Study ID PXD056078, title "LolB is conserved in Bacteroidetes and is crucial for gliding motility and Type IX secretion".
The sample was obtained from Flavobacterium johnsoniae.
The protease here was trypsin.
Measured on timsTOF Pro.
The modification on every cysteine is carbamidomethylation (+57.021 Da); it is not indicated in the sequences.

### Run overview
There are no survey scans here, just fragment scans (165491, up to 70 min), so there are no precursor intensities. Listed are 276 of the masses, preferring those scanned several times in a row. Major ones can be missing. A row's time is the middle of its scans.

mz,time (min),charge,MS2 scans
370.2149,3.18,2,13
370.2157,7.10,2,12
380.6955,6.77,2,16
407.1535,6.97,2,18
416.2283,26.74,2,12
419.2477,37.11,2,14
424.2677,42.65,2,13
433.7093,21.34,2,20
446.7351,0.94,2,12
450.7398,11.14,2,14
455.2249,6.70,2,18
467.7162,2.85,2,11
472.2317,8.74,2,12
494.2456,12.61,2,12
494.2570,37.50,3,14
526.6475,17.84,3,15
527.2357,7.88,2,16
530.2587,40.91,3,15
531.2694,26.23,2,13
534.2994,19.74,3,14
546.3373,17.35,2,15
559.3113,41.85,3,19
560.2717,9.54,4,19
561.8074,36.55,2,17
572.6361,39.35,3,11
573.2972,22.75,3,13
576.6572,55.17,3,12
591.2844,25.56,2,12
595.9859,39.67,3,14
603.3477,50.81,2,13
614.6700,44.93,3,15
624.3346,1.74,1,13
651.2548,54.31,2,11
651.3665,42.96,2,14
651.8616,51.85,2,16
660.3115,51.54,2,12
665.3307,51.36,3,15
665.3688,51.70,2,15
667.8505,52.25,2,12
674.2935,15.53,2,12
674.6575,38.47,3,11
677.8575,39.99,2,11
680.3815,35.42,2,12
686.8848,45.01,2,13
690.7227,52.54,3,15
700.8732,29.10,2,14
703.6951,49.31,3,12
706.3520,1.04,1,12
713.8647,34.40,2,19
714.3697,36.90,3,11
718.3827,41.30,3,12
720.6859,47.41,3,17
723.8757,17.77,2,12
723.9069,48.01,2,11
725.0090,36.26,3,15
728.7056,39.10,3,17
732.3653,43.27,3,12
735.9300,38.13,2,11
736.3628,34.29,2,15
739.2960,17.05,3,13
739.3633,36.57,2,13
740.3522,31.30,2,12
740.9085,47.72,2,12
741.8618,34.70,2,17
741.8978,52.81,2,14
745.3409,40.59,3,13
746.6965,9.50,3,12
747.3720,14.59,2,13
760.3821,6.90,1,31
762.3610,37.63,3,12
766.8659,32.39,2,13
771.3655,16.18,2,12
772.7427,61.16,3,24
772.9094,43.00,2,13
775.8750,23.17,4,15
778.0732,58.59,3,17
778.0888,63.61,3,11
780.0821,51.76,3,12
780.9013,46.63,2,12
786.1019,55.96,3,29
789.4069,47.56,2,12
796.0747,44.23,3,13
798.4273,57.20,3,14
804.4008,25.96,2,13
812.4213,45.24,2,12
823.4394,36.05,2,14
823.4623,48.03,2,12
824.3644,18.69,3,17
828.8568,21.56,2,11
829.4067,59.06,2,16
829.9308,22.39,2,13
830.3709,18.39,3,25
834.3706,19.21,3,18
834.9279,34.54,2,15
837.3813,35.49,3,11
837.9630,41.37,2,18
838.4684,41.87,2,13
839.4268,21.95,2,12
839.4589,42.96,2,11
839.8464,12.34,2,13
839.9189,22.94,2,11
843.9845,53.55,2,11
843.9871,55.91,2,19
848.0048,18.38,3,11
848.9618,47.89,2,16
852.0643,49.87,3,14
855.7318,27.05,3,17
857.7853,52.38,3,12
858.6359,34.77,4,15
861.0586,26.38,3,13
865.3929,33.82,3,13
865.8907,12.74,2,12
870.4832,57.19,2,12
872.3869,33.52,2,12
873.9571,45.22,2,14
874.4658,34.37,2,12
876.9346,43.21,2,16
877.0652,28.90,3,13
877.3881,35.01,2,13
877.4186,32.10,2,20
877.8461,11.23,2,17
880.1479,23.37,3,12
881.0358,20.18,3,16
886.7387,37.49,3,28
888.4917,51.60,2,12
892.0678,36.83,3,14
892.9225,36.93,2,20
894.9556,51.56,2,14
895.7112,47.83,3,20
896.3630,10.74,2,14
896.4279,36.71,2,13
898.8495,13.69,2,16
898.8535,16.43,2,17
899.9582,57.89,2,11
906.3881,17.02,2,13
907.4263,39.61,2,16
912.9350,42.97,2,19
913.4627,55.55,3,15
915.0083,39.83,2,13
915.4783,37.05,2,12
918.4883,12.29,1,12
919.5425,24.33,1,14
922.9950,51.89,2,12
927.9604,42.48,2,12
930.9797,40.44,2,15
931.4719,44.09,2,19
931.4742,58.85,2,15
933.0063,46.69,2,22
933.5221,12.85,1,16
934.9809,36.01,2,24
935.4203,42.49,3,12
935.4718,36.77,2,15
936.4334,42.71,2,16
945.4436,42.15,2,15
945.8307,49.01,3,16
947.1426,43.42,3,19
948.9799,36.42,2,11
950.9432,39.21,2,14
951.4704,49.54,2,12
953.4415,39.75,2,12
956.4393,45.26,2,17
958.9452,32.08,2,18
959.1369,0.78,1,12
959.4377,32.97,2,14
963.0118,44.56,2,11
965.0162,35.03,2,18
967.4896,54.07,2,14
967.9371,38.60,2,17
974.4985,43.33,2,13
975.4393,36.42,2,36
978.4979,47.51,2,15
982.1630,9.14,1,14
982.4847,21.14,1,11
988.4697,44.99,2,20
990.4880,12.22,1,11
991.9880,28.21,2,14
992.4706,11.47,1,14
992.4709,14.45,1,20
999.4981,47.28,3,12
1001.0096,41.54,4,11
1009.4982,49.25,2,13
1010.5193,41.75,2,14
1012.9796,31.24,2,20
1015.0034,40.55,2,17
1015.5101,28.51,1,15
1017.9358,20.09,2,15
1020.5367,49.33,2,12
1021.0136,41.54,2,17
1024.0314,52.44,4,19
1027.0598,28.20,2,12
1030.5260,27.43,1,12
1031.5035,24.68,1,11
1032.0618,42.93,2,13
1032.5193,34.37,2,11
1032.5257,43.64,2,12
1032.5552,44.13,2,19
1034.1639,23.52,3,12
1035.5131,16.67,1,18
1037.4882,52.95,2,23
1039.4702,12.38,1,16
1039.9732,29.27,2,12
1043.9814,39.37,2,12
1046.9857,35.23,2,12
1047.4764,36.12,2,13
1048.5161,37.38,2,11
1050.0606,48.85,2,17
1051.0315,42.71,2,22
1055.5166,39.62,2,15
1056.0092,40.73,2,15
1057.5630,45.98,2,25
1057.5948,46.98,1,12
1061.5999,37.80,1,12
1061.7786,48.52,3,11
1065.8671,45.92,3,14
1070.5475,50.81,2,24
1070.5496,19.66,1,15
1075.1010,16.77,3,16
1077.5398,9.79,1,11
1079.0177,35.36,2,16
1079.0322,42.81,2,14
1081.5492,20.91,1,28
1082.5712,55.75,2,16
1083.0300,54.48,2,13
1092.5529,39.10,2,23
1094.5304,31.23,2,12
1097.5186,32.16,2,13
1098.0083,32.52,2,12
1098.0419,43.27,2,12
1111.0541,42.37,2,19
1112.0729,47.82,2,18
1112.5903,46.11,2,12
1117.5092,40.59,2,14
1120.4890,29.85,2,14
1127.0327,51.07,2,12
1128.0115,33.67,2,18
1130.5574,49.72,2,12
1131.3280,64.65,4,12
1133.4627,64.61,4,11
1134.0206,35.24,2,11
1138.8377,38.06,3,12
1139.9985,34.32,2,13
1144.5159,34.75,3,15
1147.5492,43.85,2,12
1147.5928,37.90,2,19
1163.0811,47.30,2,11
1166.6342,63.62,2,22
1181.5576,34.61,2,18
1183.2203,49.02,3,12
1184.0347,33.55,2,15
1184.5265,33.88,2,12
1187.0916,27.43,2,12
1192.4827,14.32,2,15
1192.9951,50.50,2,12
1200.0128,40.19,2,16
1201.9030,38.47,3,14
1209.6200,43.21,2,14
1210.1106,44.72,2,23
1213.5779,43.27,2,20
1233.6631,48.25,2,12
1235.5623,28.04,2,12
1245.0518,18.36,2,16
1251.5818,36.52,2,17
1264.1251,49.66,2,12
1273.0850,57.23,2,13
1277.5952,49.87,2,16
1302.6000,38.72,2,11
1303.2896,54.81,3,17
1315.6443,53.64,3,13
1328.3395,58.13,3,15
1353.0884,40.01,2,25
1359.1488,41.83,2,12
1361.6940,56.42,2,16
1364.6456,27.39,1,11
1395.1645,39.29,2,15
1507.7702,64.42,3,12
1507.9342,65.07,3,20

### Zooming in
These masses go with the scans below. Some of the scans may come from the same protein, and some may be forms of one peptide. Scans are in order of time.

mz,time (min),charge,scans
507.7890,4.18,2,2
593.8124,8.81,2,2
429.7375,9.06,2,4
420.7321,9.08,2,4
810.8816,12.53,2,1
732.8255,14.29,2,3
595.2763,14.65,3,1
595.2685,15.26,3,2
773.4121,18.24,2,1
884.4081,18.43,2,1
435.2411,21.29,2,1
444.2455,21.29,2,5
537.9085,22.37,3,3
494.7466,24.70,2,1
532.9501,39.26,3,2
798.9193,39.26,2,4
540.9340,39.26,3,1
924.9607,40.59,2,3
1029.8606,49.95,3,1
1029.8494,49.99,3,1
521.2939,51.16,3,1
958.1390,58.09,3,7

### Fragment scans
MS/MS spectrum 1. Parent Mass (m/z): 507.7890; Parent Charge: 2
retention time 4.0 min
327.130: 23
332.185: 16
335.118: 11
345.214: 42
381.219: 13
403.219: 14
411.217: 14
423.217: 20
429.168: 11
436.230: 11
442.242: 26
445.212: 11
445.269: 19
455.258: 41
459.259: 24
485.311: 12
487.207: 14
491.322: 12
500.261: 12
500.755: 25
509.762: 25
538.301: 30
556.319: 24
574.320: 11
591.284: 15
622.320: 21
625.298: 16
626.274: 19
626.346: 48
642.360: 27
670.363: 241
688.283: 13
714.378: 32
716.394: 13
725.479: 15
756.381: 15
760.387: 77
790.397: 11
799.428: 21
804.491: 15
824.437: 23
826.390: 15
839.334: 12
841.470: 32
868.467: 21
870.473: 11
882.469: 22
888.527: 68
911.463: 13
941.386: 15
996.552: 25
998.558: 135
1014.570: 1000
Fragment annotation: y(3) +PTK 345.214, y(4) +N 459.259, b(5) 556.319, b(6) +N 670.363, b(8) +PT 868.467, precursor 1014.570
Shortlist:
1. RQAVTNPTK [very weak]

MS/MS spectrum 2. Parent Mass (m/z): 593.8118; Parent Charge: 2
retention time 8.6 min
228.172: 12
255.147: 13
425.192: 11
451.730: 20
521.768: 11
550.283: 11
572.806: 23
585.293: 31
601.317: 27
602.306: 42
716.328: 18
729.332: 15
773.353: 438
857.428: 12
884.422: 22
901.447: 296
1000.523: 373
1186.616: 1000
Fragment annotation: y(5) 601.317, y(6) +D 716.328, y(7) +G 773.353, y(8) +K 901.447, y(9) +V 1000.523, y(2)-NH3 255.147, y(8)-NH3 884.422, precursor-NH3++ 585.293, precursor 1186.616, internal-VK 228.172
Shortlist:
1. SVVKGDNNTPR [very strong]

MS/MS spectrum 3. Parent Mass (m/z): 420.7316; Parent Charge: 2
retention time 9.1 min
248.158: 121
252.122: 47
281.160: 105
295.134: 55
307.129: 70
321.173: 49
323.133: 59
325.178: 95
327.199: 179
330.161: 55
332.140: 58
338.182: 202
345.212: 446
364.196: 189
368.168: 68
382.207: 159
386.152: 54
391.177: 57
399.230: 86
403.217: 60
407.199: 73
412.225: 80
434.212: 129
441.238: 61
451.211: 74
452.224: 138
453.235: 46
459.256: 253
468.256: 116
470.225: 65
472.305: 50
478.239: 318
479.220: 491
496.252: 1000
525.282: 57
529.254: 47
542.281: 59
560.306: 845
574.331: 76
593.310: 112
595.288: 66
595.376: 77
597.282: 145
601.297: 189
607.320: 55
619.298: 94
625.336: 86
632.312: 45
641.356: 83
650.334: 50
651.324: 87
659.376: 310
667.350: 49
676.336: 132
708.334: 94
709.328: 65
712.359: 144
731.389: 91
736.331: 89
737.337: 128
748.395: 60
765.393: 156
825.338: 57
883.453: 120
Fragment annotation: none made
Shortlist: no reliable match

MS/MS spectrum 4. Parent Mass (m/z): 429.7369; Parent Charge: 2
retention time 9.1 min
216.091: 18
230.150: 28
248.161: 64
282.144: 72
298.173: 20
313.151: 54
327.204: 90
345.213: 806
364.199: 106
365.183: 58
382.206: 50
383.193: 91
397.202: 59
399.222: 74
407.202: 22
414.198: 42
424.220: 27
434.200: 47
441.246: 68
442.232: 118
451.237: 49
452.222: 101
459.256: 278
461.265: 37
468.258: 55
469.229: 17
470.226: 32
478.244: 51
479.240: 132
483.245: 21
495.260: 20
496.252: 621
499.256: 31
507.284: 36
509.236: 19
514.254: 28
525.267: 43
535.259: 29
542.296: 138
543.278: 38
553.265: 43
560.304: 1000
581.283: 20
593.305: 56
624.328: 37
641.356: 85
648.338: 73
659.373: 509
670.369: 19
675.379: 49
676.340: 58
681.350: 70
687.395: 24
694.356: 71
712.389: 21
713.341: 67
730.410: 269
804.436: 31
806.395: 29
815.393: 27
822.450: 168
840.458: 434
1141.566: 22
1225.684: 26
Fragment annotation: y(2) +TK 248.161, y(3) +P 345.213, y(4) +N 459.256, y(5) +T 560.304, y(6) +V 659.373, y(7) +A 730.410, y(2)-H2O 230.150, y(3)-H2O 327.204, y(4)-H2O 441.246, y(4)-NH3 442.232, y(5)-H2O 542.296, y(5)-NH3 543.278, y(6)-H2O 641.356, b(3)-NH3 282.144, b(4)-H2O 382.206, b(4)-NH3 383.193, b(5)-H2O 496.252, b(6)-H2O 593.305, b(7)-H2O 694.356, internal-TNP 313.151, internal-TNPT 414.198
Shortlist:
1. QAVTNPTK [very strong]

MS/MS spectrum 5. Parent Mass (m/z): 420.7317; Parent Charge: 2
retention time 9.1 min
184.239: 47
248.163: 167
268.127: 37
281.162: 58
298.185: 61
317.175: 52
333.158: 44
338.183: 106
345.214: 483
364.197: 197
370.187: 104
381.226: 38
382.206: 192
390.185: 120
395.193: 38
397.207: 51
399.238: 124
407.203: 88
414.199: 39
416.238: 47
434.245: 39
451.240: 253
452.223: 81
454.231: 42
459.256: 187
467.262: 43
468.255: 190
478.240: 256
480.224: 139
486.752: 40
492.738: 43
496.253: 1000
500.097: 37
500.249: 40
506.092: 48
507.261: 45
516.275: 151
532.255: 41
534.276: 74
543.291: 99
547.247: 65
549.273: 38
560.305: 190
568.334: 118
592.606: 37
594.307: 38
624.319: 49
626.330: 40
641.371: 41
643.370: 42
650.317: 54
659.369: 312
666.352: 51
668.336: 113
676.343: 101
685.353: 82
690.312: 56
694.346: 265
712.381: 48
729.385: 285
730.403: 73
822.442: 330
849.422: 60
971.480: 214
Fragment annotation: none made
Shortlist: no reliable match

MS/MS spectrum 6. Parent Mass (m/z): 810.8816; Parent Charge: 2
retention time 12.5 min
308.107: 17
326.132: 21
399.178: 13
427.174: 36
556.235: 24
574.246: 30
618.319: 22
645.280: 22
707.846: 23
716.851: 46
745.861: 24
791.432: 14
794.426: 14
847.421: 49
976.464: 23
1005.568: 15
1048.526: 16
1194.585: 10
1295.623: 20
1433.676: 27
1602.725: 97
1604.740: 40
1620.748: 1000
Fragment annotation: y(5) 618.319, y(7) +TQ 847.421, y(8) +E 976.464, y(10) +FA 1194.585, y(11) +T 1295.623, y(12)++ +H 716.851, b(3) +MGH 326.132, b(4) +T 427.174, b(5) +F 574.246, b(6) +A 645.280, y(12)-H2O++ 707.846, b(5)-H2O 556.235, a(4) 399.178, precursor 1620.748
Shortlist:
1. MGHTFAETQDEAKR [very strong]

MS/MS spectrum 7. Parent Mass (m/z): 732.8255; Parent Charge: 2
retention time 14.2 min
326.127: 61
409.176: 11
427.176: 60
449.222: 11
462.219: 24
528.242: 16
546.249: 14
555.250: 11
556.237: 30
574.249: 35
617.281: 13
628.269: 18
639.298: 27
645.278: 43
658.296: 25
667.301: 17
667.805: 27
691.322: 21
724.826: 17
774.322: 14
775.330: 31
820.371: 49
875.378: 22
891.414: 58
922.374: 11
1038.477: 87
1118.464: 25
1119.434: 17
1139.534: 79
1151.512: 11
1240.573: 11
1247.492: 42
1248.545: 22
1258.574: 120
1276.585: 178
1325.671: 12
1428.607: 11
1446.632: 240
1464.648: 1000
Against scan 6, the neutral mass is about 156.11 Da lighter. Shared peaks include scan 6's b(3), b(4), b(5) and b(6). Shifted by that mass: that scan's y(5) to 462.219 (y(4) here), y(7) to 691.322 (y(6) here), y(8) to 820.371 (y(7) here), y(10) to 1038.477 (y(9) here), y(11) to 1139.534 (y(10) here).
Fragment annotation: y(4) 462.219, y(6) +TQ 691.322, y(7) +E 820.371, y(8) +A 891.414, y(9) +F 1038.477, y(10) +T 1139.534, y(11) +H 1276.585, y(12)++ +G 667.301, b(3) +MGH 326.127, b(4) +T 427.176, b(5) +F 574.249, b(6) +A 645.278, b(7) +E 774.322, b(8) +T 875.378, b(10) +QD 1118.464, b(11) +E 1247.492, y(11)-H2O 1258.574, y(12)-H2O++ 658.296, b(5)-H2O 556.237, a(5) 546.249, precursor 1464.648, y(12)++ isotope 667.805
Shortlist:
1. MGHTFAETQDEAK [very strong]

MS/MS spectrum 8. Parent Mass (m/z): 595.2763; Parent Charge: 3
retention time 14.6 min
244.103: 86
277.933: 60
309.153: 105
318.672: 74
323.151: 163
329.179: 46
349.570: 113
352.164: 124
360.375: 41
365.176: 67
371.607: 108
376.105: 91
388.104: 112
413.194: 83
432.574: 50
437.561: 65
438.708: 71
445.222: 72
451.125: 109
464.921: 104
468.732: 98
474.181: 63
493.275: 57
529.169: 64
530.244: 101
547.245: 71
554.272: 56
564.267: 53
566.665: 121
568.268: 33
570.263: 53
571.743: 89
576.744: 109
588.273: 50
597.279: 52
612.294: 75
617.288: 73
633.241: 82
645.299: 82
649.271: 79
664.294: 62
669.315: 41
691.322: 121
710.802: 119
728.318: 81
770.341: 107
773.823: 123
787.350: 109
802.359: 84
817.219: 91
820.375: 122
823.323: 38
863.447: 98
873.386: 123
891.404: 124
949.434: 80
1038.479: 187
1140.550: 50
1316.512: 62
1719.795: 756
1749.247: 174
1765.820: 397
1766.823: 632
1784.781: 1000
Against scan 7, the neutral mass is about 319.17 Da heavier. The peaks in common include that scan's y(6), y(7), y(8) and y(9). Moved by the same mass: scan 7's b(3) to 645.299 (b(5) here).
Fragment annotation: y(6) 691.322, y(7) +E 820.375, y(8) +A 891.404, y(9) +F 1038.479, y(10)++ +T 570.263, b(5) 645.299, b(5)++ 323.151, b(9)++ 547.245, y(3)-H2O 329.179, y(7)-H2O 802.359, y(8)-H2O 873.386, b(6)-H2O 728.318, b(12)-NH3++ 710.802
Shortlist:
1. RFM(+15.99)GHTFAETQDEAK [strong]

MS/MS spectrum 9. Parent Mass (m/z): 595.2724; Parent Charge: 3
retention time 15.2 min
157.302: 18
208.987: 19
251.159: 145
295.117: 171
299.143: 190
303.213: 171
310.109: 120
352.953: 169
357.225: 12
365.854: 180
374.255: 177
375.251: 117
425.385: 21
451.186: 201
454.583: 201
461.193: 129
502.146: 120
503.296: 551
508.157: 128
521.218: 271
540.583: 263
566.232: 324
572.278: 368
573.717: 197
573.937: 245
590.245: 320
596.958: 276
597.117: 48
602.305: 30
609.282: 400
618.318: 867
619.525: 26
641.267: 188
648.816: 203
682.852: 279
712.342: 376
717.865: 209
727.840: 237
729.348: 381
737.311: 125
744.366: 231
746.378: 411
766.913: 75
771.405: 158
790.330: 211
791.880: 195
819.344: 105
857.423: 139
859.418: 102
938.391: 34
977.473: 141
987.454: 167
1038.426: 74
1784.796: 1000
Fragment annotation: y(2) +KR 303.213, y(3) +A 374.255, y(4) +E 503.296, y(5) +D 618.318, y(6) +Q 746.378, b(5) 590.245, b(6) +F 737.311, b(9) +AET 1038.426, b(11)++ +QD 641.267, y(3)-NH3 357.225, y(6)-NH3 729.348, b(7)-H2O 790.330
Shortlist:
1. FM(+15.99)GHTFAETQDEAKR [very strong]

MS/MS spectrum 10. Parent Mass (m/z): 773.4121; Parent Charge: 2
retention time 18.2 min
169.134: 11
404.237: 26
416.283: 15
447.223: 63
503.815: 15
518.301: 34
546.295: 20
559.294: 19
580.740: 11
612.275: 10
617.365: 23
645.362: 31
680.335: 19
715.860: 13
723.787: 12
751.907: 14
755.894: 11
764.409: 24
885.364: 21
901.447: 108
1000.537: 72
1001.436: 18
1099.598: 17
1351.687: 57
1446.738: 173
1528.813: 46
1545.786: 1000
Fragment annotation: y(8) 901.447, y(9) +V 1000.537, y(10) +V 1099.598, y(13) +PYS 1446.738, b(4) 447.223, b(5) +V 546.295, b(6) +V 645.362, a(2) 169.134, a(5) 518.301, a(6) 617.365, precursor-H2O++ 764.409
Shortlist:
1. VPYSVVKGDNNTPR [strong]

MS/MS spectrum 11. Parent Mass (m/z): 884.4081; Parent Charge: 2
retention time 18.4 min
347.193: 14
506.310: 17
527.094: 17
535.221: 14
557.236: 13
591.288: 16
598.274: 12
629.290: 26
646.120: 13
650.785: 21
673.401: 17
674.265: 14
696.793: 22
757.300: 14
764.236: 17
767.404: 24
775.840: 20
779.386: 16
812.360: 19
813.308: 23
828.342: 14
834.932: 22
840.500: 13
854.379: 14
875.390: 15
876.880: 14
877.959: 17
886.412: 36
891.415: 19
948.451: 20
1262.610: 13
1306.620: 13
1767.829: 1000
Relative to scan 7, this peptide measures about 303.17 Da heavier. Recurring here: that scan's y(8). Shifted by that mass: scan 7's b(3) to 629.290 (b(5) here), b(6) to 948.451 (b(8) here).
Fragment annotation: y(3) +EAK 347.193, y(8) 891.415, b(5) 629.290, b(8) +TFA 948.451, b(11) +ETQ 1306.620, b(13)++ +DE 775.840, precursor-H2O++ 875.390
Shortlist:
1. RFMGHTFAETQDEAK [strong]

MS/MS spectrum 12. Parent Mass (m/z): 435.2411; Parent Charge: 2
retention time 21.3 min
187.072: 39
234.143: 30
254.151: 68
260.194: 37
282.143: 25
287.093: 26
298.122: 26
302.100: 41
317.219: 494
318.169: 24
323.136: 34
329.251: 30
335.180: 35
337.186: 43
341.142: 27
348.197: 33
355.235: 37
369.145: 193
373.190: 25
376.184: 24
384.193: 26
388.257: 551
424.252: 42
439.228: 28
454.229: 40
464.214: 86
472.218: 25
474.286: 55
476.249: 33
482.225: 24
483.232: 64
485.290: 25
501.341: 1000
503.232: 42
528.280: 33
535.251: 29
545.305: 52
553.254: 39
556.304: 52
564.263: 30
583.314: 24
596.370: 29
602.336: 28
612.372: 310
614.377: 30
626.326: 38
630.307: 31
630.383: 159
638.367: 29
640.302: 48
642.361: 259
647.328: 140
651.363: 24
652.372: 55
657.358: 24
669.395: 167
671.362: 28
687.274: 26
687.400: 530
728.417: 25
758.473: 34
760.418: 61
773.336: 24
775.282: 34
Fragment annotation: none made
Shortlist: unknown

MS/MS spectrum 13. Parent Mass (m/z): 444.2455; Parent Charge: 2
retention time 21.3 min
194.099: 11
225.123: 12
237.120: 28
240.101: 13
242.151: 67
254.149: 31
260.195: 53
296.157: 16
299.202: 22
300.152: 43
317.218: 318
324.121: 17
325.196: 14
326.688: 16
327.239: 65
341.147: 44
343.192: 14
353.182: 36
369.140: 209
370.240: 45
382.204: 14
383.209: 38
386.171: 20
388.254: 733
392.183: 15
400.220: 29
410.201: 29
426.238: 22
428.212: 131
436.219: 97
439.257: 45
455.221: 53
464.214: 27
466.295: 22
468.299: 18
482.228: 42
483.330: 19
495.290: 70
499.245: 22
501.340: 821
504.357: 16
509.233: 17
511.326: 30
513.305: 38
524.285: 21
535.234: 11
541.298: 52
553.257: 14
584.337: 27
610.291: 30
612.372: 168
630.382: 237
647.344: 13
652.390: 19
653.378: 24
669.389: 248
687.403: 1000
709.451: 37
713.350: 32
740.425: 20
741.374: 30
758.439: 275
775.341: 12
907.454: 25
Fragment annotation: y(2) +LK 260.195, y(3) +G 317.218, y(4) +A 388.254, y(5) +I 501.340, y(6) +E 630.382, y(7) +G 687.403, y(8) +A 758.439, b(8) 741.374, y(6)-H2O 612.372, y(7)-H2O 669.389, y(8)-H2O 740.425, b(3)-H2O 240.101, b(4)-H2O 369.140, b(5)-H2O 482.228, b(6)-H2O 553.257, internal-IAG 242.151
Shortlist:
1. EAGEIAGLK [very strong]

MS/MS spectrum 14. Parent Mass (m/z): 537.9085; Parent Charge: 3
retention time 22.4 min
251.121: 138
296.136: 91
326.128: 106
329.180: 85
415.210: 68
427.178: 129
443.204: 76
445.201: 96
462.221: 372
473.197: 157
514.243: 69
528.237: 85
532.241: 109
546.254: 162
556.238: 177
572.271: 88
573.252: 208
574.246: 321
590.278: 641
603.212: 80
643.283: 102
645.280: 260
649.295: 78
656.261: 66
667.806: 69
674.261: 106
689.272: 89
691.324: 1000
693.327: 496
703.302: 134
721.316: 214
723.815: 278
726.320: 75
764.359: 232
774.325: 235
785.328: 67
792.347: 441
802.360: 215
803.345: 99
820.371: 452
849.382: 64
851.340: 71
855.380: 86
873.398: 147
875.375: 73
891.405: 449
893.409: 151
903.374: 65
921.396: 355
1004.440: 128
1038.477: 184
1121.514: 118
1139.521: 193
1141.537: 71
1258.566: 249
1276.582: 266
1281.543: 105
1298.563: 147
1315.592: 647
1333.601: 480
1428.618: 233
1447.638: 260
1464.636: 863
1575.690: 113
Against scan 7, this peptide measures about 147.07 Da heavier. Recurring here: scan 7's y(4), y(6), y(7), y(8), y(9), y(10) and y(11). Moved by the same mass: that scan's b(3) to 473.197 (b(4) here), b(4) to 574.246 (b(5) here), b(5) to 721.316 (b(6) here), b(6) to 792.347 (b(7) here), b(7) to 921.396 (b(8) here).
Fragment annotation: y(4) 462.221, y(5) +Q 590.278, y(6) +T 691.324, y(7) +E 820.371, y(8) +A 891.405, y(9) +F 1038.477, y(10) +T 1139.521, y(11) +H 1276.582, y(12) +G 1333.601, y(13) +M 1464.636, b(4) 473.197, b(5) +T 574.246, b(6) +F 721.316, b(7) +A 792.347, b(8) +E 921.396, y(3)-H2O 329.180, y(5)-H2O 572.271, y(5)-NH3 573.252, y(7)-H2O 802.360, y(7)-NH3 803.345, y(8)-H2O 873.398, y(10)-H2O 1121.514, y(11)-H2O 1258.566, y(12)-H2O 1315.592, y(13)-H2O++ 723.815, b(5)-H2O 556.238, b(6)-H2O 703.302, b(8)-H2O 903.374, b(9)-H2O 1004.440, b(12)-NH3++ 689.272, a(2) 251.121, a(4) 445.201, a(5) 546.254, a(7) 764.359, precursor-NH3+++ 532.241, internal-GHT 296.136, internal-MGH 326.128, internal-MGHT 427.178, internal-GHTF 443.204
Shortlist:
1. FMGHTFAETQDEAK [very strong]

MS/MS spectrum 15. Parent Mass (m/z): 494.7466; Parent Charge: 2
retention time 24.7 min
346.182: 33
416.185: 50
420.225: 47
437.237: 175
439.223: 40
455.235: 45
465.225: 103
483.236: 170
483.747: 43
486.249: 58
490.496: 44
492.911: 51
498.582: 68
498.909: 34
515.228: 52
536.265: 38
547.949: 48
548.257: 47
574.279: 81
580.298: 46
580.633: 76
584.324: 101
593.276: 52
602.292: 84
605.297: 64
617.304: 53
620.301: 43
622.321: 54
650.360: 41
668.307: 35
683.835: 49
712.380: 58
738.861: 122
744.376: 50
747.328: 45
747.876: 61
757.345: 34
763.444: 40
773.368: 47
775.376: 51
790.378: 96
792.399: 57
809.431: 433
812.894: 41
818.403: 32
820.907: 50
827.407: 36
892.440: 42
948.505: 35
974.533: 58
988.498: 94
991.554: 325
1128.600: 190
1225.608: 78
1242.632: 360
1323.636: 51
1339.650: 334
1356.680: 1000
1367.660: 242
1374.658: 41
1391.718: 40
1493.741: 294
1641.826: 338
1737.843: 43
Fragment annotation: none made
Shortlist: unknown
Part of the spectrum fits: HTPFHNNYRPQFYVR, charge 4, m/z 494.75; its peaks: b(4) 483.236, y(5) 712.380, y(6) 809.431, y(8) 1128.600, y(9) 1242.632, y(10) 1356.680, y(11) 1493.741

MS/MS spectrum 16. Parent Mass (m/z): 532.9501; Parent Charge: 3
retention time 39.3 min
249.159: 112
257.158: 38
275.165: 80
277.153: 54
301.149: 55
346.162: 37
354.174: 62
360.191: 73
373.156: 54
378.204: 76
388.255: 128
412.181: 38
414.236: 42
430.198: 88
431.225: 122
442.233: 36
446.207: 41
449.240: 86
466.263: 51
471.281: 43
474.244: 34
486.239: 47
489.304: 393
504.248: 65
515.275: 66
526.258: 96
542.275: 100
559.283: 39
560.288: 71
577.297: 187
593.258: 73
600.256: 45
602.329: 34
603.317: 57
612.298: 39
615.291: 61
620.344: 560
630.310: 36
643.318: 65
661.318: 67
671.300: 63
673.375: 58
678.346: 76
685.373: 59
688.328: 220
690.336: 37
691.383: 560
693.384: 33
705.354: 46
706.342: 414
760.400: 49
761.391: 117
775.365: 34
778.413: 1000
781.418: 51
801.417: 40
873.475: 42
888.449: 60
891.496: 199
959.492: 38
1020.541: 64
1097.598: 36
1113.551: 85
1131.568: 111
Fragment annotation: y(3) +LQK 388.255, y(4) +T 489.304, y(5) +M 620.344, y(6) +A 691.383, y(7) +S 778.413, y(8) +L 891.496, y(9) +E 1020.541, b(2) +LY 277.153, b(3) +T 378.204, b(4) +A 449.240, b(5) +Q 577.297, b(6) +E 706.342, y(5)-H2O 602.329, y(5)-NH3 603.317, y(6)-H2O 673.375, y(7)-H2O 760.400, y(7)-NH3 761.391, y(10)-NH3 1131.568, b(3)-H2O 360.191, b(4)-H2O 431.225, b(5)-H2O 559.283, b(6)-H2O 688.328, b(7)-H2O 801.417, b(8)-H2O 888.449, b(9)-H2O 959.492, a(2) 249.159, a(6) 678.346, internal-TAQ 301.149, internal-AQEL 442.233
Shortlist:
1. LYTAQELSAMTLQK [very strong]

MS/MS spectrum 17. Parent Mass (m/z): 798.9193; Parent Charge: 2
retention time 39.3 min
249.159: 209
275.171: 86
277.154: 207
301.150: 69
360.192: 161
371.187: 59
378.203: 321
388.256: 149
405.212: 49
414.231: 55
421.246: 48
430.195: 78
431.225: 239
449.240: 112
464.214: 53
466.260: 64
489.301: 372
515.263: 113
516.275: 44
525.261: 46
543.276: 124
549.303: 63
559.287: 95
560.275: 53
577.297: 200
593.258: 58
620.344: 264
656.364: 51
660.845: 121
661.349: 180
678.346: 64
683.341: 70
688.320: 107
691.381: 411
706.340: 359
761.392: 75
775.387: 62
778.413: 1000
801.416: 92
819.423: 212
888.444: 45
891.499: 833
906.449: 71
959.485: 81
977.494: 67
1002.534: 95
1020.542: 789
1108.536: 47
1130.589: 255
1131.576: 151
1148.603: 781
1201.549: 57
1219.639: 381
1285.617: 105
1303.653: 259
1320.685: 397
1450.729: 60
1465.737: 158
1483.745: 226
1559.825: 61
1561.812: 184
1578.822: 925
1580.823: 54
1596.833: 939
The same neutral mass as scan 16, at another charge and at about the same time. The peaks in common include that scan's b(6), y(3), y(4), y(5), y(6), y(7), y(8) and y(9).
Fragment annotation: y(2) +QK 275.171, y(3) +L 388.256, y(4) +T 489.301, y(5) +M 620.344, y(6) +A 691.381, y(7) +S 778.413, y(8) +L 891.499, y(9) +E 1020.542, y(10) +Q 1148.603, y(11) +A 1219.639, y(12) +T 1320.685, y(12)++ 660.845, y(13) +Y 1483.745, b(2) +LY 277.154, b(3) +T 378.203, b(4) +A 449.240, b(5) +Q 577.297, b(6) +E 706.340, b(7) +L 819.423, b(8) +S 906.449, b(9) +A 977.494, b(10) +M 1108.536, b(13) +TLQ 1450.729, y(7)-NH3 761.392, y(9)-H2O 1002.534, y(10)-H2O 1130.589, y(10)-NH3 1131.576, y(12)-NH3 1303.653, y(13)-H2O 1465.737, b(3)-H2O 360.192, b(4)-H2O 431.225, b(5)-H2O 559.287, b(5)-NH3 560.275, b(7)-H2O 801.416, b(8)-H2O 888.444, b(9)-H2O 959.485, a(2) 249.159, a(4) 421.246, a(5) 549.303, a(6) 678.346, precursor 1596.833, internal-TAQ 301.150, internal-TAQE 430.195, internal-YTAQ 464.214, y(12)++ isotope 661.349
Shortlist:
1. LYTAQELSAMTLQK [very strong]

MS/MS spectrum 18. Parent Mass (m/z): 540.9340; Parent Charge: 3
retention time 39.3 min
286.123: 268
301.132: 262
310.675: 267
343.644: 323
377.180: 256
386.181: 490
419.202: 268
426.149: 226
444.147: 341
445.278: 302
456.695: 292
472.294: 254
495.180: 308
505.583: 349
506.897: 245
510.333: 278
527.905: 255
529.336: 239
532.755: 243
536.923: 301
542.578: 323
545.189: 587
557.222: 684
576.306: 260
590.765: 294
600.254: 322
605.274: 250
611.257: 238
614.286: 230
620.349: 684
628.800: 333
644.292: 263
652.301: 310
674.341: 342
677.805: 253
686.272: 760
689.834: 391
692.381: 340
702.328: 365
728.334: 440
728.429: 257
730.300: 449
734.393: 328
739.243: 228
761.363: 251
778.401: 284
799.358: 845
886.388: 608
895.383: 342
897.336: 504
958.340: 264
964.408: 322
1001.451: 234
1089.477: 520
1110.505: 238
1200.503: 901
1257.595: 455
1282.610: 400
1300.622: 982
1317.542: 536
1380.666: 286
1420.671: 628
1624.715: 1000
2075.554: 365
Fragment annotation: none made
Shortlist: unidentified

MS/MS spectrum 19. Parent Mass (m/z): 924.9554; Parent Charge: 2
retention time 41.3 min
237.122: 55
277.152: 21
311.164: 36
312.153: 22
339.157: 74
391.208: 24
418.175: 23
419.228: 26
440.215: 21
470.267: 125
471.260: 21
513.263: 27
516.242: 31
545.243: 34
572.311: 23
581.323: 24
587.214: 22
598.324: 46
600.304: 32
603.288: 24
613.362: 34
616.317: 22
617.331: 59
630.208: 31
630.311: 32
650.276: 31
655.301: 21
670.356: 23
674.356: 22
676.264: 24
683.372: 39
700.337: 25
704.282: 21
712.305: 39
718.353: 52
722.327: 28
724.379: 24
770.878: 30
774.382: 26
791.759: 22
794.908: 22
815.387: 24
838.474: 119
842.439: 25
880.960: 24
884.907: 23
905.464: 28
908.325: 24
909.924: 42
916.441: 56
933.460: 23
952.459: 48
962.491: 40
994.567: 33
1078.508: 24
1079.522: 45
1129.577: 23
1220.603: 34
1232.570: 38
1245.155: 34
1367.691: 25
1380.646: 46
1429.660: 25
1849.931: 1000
Fragment annotation: y(11) 1232.570, b(4) 470.267, b(5) +F 617.331, b(6) +G 674.356, y(6)-H2O 700.337, y(14)-NH3++ 794.908, b(5)-NH3 600.304, precursor-NH3++ 916.441
Shortlist:
1. ENILFGNETLNNDDLK [weak]

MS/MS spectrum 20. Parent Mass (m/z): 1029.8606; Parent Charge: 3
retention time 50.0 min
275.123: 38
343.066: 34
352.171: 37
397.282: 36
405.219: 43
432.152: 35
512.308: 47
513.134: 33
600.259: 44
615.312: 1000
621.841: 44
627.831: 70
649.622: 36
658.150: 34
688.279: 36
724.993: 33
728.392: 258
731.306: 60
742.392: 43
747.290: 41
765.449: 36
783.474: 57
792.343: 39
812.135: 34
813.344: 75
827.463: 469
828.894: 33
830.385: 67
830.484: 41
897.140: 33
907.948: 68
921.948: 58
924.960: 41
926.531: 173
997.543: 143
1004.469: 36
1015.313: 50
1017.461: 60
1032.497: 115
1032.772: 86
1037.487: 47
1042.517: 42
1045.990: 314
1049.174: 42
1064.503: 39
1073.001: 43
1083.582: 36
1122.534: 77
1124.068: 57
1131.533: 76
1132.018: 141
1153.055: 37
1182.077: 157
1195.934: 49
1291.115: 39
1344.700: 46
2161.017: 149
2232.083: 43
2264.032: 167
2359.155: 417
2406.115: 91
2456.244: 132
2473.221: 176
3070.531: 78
Fragment annotation: y(6) 615.312, y(7) +I 728.392, y(8) +V 827.463, y(9) +V 926.531, y(22)++ 1153.055, y(23) +T 2406.115, b(4) 397.282, b(5) +D 512.308, b(8) +LGT 783.474, b(13) 1344.700, b(24) 2473.221, b(8)-H2O 765.449, b(24)-NH3 2456.244, internal-MEGN 432.152
Shortlist:
1. IIGIDLGTTNSCVSVMEGNEAVVIPNAEGK [strong]

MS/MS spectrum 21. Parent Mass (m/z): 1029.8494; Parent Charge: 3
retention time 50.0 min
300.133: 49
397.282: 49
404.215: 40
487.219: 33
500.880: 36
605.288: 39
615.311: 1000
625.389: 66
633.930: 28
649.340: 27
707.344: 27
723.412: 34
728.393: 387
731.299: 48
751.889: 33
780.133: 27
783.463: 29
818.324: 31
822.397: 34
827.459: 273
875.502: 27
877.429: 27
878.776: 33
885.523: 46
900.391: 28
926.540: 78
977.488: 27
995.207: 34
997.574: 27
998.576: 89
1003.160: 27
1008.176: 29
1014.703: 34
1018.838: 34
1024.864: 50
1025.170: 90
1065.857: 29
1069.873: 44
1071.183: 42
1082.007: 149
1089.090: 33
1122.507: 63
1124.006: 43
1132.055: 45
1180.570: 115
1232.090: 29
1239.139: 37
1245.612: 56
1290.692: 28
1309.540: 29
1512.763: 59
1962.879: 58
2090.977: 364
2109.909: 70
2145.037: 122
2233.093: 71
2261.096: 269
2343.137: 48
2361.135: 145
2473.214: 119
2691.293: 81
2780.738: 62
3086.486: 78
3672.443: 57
Same precursor as scan 20 and at about the same time. The peaks in common include that scan's b(4), b(8), b(24), y(6), y(7), y(8) and y(9).
Fragment annotation: y(4) 404.215, y(6) +PN 615.311, y(7) +I 728.393, y(8) +V 827.459, y(9) +V 926.540, y(10) +A 997.574, y(13)++ +GNE 649.340, y(24)++ 1232.090, y(26) +DL 2691.293, b(4) 397.282, b(6) +DL 625.389, b(8) +GT 783.463, b(12) 1245.612, b(20) 2090.977, b(22) +AV 2261.096, b(24) +VI 2473.214, b(15)-H2O 1512.763, b(23)-NH3 2343.137, a(22) 2233.093
Shortlist:
1. IIGIDLGTTNSCVSVMEGNEAVVIPNAEGK [strong]

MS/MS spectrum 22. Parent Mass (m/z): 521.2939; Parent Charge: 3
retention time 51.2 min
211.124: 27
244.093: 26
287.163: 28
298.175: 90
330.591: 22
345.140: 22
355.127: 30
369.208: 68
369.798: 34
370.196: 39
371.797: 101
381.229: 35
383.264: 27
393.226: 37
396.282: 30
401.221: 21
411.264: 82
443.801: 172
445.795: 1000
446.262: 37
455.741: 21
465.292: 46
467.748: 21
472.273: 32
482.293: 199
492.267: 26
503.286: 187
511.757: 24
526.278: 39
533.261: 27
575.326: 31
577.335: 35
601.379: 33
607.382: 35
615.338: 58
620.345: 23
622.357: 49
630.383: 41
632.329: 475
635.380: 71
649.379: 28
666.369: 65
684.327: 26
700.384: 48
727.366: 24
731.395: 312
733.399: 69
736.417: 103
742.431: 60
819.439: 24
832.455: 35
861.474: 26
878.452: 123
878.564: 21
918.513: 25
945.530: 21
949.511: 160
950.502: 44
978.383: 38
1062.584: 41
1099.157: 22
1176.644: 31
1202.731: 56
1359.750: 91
Fragment annotation: y(4) 446.262, y(5) +G 503.286, y(6) +E 632.329, y(7) +V 731.395, y(8) +F 878.452, y(9) +A 949.511, y(10) +I 1062.584, y(13) +PSI 1359.750, b(7)-H2O 666.369, internal-EGG 244.093, internal-PSI 298.175, internal-PSII 411.264
Shortlist:
1. TTPSIIAFVEGGEIK [strong]

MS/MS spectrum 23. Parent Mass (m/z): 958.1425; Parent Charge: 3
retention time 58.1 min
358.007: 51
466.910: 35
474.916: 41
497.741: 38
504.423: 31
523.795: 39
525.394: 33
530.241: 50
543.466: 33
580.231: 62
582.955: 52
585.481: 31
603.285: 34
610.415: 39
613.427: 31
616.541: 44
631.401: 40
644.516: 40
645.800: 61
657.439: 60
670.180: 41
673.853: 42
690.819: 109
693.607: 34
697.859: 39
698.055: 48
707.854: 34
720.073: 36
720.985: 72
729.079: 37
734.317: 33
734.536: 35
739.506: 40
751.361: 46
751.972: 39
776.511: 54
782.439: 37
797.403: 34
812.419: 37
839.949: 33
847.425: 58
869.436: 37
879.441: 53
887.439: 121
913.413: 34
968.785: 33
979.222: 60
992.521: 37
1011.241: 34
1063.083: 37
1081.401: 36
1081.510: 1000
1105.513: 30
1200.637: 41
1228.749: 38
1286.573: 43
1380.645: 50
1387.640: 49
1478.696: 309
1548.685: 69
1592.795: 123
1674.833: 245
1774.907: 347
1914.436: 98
Fragment annotation: y(5) 603.285, y(7) +YF 913.413, y(9) +PA 1081.510, y(12)++ +ITV 697.859, y(15)++ +EAV 847.425, b(5) 580.231, b(14) 1478.696, b(16)-H2O 1674.833, b(17)-NH3 1774.907
Shortlist:
1. TAEDYLGQTVTEAVITVPAYFNDAQR [weak]

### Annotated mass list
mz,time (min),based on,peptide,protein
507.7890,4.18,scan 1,RQAVTNPTK (only a guess),"dnaK, if the peptide is right"
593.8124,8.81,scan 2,SVVKGDNNTPR,dnaK
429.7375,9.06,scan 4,QAVTNPTK,dnaK
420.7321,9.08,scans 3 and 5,unknown,-
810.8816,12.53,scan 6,MGHTFAETQDEAKR,dnaK
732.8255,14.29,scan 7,MGHTFAETQDEAK,dnaK
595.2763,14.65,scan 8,RFM(+15.99)GHTFAETQDEAK,dnaK
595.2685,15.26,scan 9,FM(+15.99)GHTFAETQDEAKR,dnaK
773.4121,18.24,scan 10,VPYSVVKGDNNTPR,dnaK
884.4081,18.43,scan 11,RFMGHTFAETQDEAK,dnaK
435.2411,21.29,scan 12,unknown,-
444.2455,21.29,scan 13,EAGEIAGLK,dnaK
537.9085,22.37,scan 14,FMGHTFAETQDEAK,dnaK
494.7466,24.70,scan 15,unknown,-
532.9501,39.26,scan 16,LYTAQELSAMTLQK,dnaK
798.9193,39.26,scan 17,LYTAQELSAMTLQK,dnaK
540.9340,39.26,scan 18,unknown,-
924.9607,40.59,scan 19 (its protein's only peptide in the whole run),ENILFGNETLNNDDLK (uncertain),"ABC transporter related (A5FCV0), if the peptide is right (rests on one peptide)"
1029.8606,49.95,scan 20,IIGIDLGTTNSCVSVMEGNEAVVIPNAEGK,dnaK
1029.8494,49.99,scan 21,IIGIDLGTTNSCVSVMEGNEAVVIPNAEGK,dnaK
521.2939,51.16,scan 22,TTPSIIAFVEGGEIK,dnaK
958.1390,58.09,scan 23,TAEDYLGQTVTEAVITVPAYFNDAQR (uncertain),"dnaK, if the peptide is right"

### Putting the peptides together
- Scans 2, 4, 6, 7, 8, 9, 10, 11, 13, 14, 16, 17, 20, 21 and 22: 12 peptides of Chaperone protein DnaK (dnaK, A5FGL1). These scans cover residues 4-33, 35-49, 57-64, 71-100, 107-120 and 154-162 of its 627 residues. Scans 1 and 23 may belong here too.